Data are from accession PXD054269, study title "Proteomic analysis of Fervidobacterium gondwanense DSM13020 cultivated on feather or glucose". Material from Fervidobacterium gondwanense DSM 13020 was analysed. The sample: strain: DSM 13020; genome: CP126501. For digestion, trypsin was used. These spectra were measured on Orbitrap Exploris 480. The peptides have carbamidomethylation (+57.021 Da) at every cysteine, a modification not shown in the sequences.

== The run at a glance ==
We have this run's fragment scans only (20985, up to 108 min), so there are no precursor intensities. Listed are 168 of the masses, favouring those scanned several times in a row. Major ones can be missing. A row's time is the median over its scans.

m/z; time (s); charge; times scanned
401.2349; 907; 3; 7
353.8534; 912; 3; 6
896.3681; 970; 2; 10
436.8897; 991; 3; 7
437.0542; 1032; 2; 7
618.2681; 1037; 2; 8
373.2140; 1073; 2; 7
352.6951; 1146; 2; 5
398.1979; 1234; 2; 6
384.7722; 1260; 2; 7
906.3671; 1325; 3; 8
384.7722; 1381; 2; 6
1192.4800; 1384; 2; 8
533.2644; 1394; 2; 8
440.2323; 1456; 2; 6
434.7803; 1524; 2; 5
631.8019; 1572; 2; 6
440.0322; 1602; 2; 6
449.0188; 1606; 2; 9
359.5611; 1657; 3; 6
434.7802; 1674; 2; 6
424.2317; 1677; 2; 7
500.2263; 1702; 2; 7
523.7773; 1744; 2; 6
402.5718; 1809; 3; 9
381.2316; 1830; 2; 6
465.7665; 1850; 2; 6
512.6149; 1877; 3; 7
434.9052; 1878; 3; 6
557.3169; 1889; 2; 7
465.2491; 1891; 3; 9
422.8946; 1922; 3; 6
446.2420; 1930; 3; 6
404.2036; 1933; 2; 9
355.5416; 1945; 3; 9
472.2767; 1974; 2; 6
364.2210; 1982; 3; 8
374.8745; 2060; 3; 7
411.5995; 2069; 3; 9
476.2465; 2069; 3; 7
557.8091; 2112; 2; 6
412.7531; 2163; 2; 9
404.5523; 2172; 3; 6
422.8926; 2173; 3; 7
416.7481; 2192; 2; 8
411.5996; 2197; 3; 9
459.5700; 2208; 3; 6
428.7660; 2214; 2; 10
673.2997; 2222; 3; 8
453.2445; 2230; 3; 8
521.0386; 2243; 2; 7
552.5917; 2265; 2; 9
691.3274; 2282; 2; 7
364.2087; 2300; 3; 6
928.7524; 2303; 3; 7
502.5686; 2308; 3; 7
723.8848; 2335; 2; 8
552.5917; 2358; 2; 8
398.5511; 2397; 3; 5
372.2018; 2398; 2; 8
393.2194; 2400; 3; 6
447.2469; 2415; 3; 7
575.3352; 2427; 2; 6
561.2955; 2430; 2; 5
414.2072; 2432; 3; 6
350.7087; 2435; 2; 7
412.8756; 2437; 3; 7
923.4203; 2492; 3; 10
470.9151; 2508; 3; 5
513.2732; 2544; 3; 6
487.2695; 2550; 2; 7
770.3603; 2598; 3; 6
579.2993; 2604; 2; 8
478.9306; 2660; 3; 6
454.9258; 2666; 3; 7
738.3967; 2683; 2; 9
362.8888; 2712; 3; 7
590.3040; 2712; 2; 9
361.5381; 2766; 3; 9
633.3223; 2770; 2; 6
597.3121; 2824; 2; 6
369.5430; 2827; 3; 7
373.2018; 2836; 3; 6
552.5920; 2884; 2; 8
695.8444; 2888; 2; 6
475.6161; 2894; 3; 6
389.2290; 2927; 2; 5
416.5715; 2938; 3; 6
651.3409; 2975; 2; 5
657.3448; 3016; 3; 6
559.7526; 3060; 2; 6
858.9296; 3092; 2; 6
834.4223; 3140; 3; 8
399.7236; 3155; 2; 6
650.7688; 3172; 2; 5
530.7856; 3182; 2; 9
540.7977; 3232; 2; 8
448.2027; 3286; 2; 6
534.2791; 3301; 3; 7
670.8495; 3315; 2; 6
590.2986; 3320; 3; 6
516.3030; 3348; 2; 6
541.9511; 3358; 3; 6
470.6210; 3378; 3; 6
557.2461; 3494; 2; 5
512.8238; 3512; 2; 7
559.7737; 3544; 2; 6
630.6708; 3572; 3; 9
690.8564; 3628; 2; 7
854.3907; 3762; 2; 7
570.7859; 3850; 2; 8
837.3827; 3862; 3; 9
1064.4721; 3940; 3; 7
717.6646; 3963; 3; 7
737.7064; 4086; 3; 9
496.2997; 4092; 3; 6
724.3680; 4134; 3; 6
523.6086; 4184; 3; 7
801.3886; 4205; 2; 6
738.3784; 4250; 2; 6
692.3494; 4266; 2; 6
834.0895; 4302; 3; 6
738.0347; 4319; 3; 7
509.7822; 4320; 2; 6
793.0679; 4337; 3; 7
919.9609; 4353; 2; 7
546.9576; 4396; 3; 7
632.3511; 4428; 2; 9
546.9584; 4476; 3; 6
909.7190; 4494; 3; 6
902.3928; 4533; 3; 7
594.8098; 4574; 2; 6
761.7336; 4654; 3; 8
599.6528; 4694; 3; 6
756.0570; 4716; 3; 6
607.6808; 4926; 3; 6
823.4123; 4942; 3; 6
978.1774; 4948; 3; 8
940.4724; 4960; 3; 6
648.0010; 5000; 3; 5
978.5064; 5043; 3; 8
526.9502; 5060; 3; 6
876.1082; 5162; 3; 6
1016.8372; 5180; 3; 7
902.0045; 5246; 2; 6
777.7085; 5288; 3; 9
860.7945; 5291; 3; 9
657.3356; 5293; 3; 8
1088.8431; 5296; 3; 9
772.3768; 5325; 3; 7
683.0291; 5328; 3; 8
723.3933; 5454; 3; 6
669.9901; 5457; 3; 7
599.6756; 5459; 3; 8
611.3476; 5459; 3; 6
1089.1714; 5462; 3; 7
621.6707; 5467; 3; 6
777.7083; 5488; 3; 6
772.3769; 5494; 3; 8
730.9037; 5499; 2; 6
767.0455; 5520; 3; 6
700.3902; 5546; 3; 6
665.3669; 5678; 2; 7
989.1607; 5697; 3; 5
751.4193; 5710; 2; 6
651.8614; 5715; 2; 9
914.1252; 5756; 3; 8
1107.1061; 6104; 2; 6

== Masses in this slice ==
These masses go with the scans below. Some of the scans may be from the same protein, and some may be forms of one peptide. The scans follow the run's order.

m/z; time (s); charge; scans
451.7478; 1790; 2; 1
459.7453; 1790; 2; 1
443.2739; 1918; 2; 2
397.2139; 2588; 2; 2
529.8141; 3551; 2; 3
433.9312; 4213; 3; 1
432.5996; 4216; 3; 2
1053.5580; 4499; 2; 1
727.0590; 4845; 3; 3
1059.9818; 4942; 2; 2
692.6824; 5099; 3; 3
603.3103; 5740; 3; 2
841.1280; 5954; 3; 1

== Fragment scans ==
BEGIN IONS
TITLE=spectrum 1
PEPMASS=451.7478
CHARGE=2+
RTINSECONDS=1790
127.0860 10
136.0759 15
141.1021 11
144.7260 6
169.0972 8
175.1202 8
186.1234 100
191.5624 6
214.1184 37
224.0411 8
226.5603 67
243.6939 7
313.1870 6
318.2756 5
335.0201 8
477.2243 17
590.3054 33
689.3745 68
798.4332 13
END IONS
Interpreted peaks:
- y_1, 175.12
- a_2, 186.12
- b_2, 214.12
- b_3, 313.19
- y_4, 477.22
- y_5, 590.31
- y_6, 689.37
Peptide: NVVLMNGR
Estimated confidence: 0.99

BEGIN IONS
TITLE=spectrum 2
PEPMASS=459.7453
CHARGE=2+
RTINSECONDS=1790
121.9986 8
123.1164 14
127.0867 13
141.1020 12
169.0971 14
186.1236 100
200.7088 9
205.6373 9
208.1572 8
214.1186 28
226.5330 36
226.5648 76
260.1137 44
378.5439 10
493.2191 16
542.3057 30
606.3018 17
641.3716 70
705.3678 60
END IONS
Relative to scan 1, this peptide measures about 16.00 Da heavier. The peaks in common include that scan's b_2. Shifted by that mass: that scan's y_4 to 493.22, y_5 to 606.30, y_6 to 705.37.
Interpreted peaks:
- a_2, 186.12
- b_2, 214.12
- y_4, 493.22
- y_5-64, 542.31
- y_5, 606.30
- y_6-64, 641.37
- y_6, 705.37
Peptide: NVVLM[Oxidation]NGR
Estimated confidence: 0.90

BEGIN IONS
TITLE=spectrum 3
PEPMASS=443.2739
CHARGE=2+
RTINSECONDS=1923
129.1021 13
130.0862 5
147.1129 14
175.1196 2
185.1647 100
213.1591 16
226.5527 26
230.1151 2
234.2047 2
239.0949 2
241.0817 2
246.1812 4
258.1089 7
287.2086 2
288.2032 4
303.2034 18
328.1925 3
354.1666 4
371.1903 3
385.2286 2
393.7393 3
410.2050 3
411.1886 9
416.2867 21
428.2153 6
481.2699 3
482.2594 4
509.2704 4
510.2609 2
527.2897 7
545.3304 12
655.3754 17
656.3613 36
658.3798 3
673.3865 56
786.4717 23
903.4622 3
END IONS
Interpreted peaks:
- y_1-18, 129.10
- y_1-17, 130.09
- y_1, 147.11
- a_2, 185.16
- b_2, 213.16
- int QE-28, 230.12
- y_2, 246.18
- int QE, 258.11
- y_3, 303.20
- y_6-18^2, 328.19
- int IQE, 371.19
- y_7-17^2, 385.23
- y_7^2, 393.74
- y_4, 416.29
- int QELG, 428.22
- y_5, 545.33
- y_6-18, 655.38
- y_6-17, 656.36
- y_6, 673.39
- y_7, 786.47
Peptide: VIQELGVK
Estimated confidence: 0.99

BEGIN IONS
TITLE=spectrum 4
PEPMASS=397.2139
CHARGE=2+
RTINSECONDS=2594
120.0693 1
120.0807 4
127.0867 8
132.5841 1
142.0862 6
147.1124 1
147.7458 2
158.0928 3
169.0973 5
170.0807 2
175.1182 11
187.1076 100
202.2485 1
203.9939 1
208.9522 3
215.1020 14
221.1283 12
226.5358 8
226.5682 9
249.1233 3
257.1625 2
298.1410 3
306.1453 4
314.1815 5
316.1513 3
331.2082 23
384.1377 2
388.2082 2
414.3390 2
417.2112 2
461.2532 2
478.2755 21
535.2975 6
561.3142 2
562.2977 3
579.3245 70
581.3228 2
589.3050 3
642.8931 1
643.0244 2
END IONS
Interpreted peaks:
- F immonium, 120.08
- y_1-17, 158.09
- y_1, 175.12
- a_2, 187.11
- b_2, 215.10
- int TF-28, 221.13
- int TF, 249.12
- y_2-17, 257.16
- b_3-18, 298.14
- int TFG, 306.15
- y_3-17, 314.18
- b_3, 316.15
- y_3, 331.21
- prec-18^2, 388.21
- y_4-17, 461.25
- y_4, 478.28
- y_5-18, 561.31
- y_5-17, 562.30
- y_5, 579.32
Peptide: DVTFGVR
Estimated confidence: 0.95

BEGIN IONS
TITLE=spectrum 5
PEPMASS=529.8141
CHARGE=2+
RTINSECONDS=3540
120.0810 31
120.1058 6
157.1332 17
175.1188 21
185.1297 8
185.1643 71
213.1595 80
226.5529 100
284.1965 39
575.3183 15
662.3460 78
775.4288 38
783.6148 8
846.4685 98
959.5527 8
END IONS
Interpreted peaks:
- int LA-28, 157.13
- y_1, 175.12
- int LA, 185.13
- a_2, 185.16
- b_2, 213.16
- b_3, 284.20
- y_5, 575.32
- y_6, 662.35
- y_7, 775.43
- y_8, 846.47
- y_9, 959.55
Peptide: VLAISAITDR
Estimated confidence: 0.99

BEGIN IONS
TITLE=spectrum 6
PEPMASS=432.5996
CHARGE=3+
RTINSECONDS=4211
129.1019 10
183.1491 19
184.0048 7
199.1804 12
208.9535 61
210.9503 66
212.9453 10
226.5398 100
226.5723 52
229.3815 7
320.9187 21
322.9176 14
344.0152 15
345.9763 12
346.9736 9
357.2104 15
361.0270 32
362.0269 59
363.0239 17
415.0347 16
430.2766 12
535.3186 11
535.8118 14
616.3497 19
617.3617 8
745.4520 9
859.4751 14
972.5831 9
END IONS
Interpreted peaks:
- a_2, 199.18
- y_9^3, 357.21
- y_4, 430.28
- y_9^2, 535.32
- y_5, 616.35
- y_7, 859.48
Peptide: LLPLDKWALAR
Estimated confidence: 0.90

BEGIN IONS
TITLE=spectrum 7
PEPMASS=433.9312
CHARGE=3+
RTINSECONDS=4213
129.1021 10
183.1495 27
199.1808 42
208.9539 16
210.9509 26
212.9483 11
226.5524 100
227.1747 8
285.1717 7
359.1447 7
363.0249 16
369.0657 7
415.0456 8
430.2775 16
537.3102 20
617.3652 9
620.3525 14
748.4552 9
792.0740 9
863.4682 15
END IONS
Compared with scan 6, the neutral mass is about 3.99 Da heavier. Recurring here: scan 6's y_4. Shifted by that mass, divided by the ion's charge: that scan's y_5 to 620.35, y_7 to 863.47, y_9^2 to 537.31.
Interpreted peaks:
- a_2, 199.18
- b_2, 227.17
- y_4, 430.28
- y_9^2, 537.31
- y_5, 620.35
- y_6, 748.46
- y_7, 863.47
Peptide: LLPLDKW[Trp->Kynurenin]ALAR
Estimated confidence: 0.90

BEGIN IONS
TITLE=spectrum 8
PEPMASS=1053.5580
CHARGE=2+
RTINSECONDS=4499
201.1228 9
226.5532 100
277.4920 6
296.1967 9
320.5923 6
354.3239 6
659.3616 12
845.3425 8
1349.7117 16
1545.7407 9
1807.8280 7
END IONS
Interpreted peaks:
- b_2, 201.12
- b_3-18, 296.20
- y_6, 659.36
- y_13, 1349.71
Peptide: VTLTENVSGYNGLVANVEVK
Estimated confidence: 0.60
Other candidates: anything else 0.40

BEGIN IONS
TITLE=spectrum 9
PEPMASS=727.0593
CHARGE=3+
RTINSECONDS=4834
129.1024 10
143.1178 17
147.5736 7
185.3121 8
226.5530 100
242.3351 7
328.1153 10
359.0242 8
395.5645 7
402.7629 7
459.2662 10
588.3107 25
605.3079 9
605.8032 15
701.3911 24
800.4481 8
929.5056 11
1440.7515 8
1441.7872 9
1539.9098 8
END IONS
Interpreted peaks:
- a_2, 143.12
- int PDD, 328.12
- y_4, 459.27
- y_5, 588.31
- y_6, 701.39
- y_7, 800.45
- y_8, 929.51
- y_13, 1440.75
Peptide: AVPDDLKPLTAEEVLEVANR
Estimated confidence: 0.90

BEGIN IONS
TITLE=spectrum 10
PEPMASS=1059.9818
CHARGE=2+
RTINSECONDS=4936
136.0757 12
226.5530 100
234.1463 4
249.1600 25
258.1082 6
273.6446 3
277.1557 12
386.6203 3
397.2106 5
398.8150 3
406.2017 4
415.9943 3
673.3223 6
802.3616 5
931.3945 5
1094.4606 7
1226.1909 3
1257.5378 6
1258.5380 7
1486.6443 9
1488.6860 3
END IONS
Interpreted peaks:
- Y immonium, 136.08
- y_2, 234.15
- a_2, 249.16
- int EQ, 258.11
- b_2, 277.16
- y_3, 397.21
- b_3, 406.20
- y_5, 673.32
- y_6, 802.36
- y_9, 1257.54
- y_9+i, 1258.54
- y_11, 1486.64
Peptide: YIEQVTQYYEEFEYSK
Estimated confidence: 0.99

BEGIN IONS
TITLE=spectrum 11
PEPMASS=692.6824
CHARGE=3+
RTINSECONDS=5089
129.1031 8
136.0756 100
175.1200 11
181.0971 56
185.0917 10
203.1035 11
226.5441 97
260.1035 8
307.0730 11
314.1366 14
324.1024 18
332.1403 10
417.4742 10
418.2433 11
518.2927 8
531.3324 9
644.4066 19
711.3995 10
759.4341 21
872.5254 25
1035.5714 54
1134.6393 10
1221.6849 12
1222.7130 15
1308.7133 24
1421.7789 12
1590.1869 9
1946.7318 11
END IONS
Interpreted peaks:
- Y immonium, 136.08
- y_1, 175.12
- int TT-18, 185.09
- int TT, 203.10
- b_2, 324.10
- y_3, 418.24
- y_8^2, 518.29
- y_4, 531.33
- y_5, 644.41
- y_12^2, 711.40
- y_6, 759.43
- y_7, 872.53
- y_8, 1035.57
- y_9, 1134.64
- y_10, 1221.68
- y_11, 1308.71
- y_12, 1421.78
Peptide: YCTTELSSVYLDILKDR
Estimated confidence: 0.99

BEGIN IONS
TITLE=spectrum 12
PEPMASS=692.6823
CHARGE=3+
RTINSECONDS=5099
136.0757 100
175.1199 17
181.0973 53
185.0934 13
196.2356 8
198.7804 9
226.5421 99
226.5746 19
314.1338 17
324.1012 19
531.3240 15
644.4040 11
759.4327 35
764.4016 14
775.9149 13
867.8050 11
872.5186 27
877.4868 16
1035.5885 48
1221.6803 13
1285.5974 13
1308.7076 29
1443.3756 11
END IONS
The same precursor as scan 11 and at about the same time. Recurring here: scan 11's y_1, y_4, y_5, y_6, y_7, y_8, y_10 and y_11.
Interpreted peaks:
- Y immonium, 136.08
- y_1, 175.12
- b_2, 324.10
- y_4, 531.32
- y_5, 644.40
- y_6, 759.43
- y_13^2, 775.91
- y_7, 872.52
- y_8, 1035.59
- y_10, 1221.68
- y_11, 1308.71
Peptide: YCTTELSSVYLDILKDR
Estimated confidence: 0.99

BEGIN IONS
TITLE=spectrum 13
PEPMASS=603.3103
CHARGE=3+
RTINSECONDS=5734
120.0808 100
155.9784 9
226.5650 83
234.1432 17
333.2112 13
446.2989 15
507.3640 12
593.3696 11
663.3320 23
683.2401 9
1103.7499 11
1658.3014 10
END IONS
Interpreted peaks:
- F immonium, 120.08
- y_2, 234.14
- y_3, 333.21
- y_4, 446.30
- y_5, 593.37
- b_5, 663.33
Peptide: KYEELFEEFFIVSK
Estimated confidence: 0.90

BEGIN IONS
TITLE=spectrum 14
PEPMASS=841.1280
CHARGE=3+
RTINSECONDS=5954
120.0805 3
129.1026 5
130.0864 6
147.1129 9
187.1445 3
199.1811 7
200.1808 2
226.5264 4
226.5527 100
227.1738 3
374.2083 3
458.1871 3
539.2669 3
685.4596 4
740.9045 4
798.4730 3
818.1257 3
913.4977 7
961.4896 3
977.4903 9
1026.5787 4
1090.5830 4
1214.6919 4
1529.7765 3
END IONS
Interpreted peaks: none made
Peptide: unassigned

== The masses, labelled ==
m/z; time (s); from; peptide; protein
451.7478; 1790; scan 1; NVVLMNGR; Purine nucleoside phosphorylase (A0A1M7S540)
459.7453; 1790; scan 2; NVVLM[Oxidation]NGR; Purine nucleoside phosphorylase (A0A1M7S540)
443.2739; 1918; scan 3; VIQELGVK; Purine nucleoside phosphorylase (A0A1M7S540)
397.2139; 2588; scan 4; DVTFGVR; Purine nucleoside phosphorylase (A0A1M7S540)
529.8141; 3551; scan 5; VLAISAITDR; Purine nucleoside phosphorylase (A0A1M7S540)
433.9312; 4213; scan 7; LLPLDKW[Trp->Kynurenin]ALAR; ileS
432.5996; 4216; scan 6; LLPLDKWALAR; ileS
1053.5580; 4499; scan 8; VTLTENVSGYNGLVANVEVK (uncertain); ileS, if the peptide is right
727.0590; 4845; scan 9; AVPDDLKPLTAEEVLEVANR; Purine nucleoside phosphorylase (A0A1M7S540)
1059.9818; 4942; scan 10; YIEQVTQYYEEFEYSK; ileS
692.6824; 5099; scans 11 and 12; YCTTELSSVYLDILKDR; ileS
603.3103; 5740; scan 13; KYEELFEEFFIVSK; ileS
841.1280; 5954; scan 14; unassigned; -

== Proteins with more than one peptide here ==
- Scans 1, 2, 3, 4, 5 and 9: 5 peptides of Purine nucleoside phosphorylase (SAMN02745226_00481, A0A1M7S540). These scans cover residues 79-86, 97-111 and 232-261 of its 277 residues.
- Scans 6, 7, 10, 11, 12 and 13: 4 peptides of Isoleucine--tRNA ligase (ileS, A0A1M7TER0). These scans cover residues 668-678, 682-697, 705-721 and 840-853 of its 912 residues. Scan 8 may belong here too.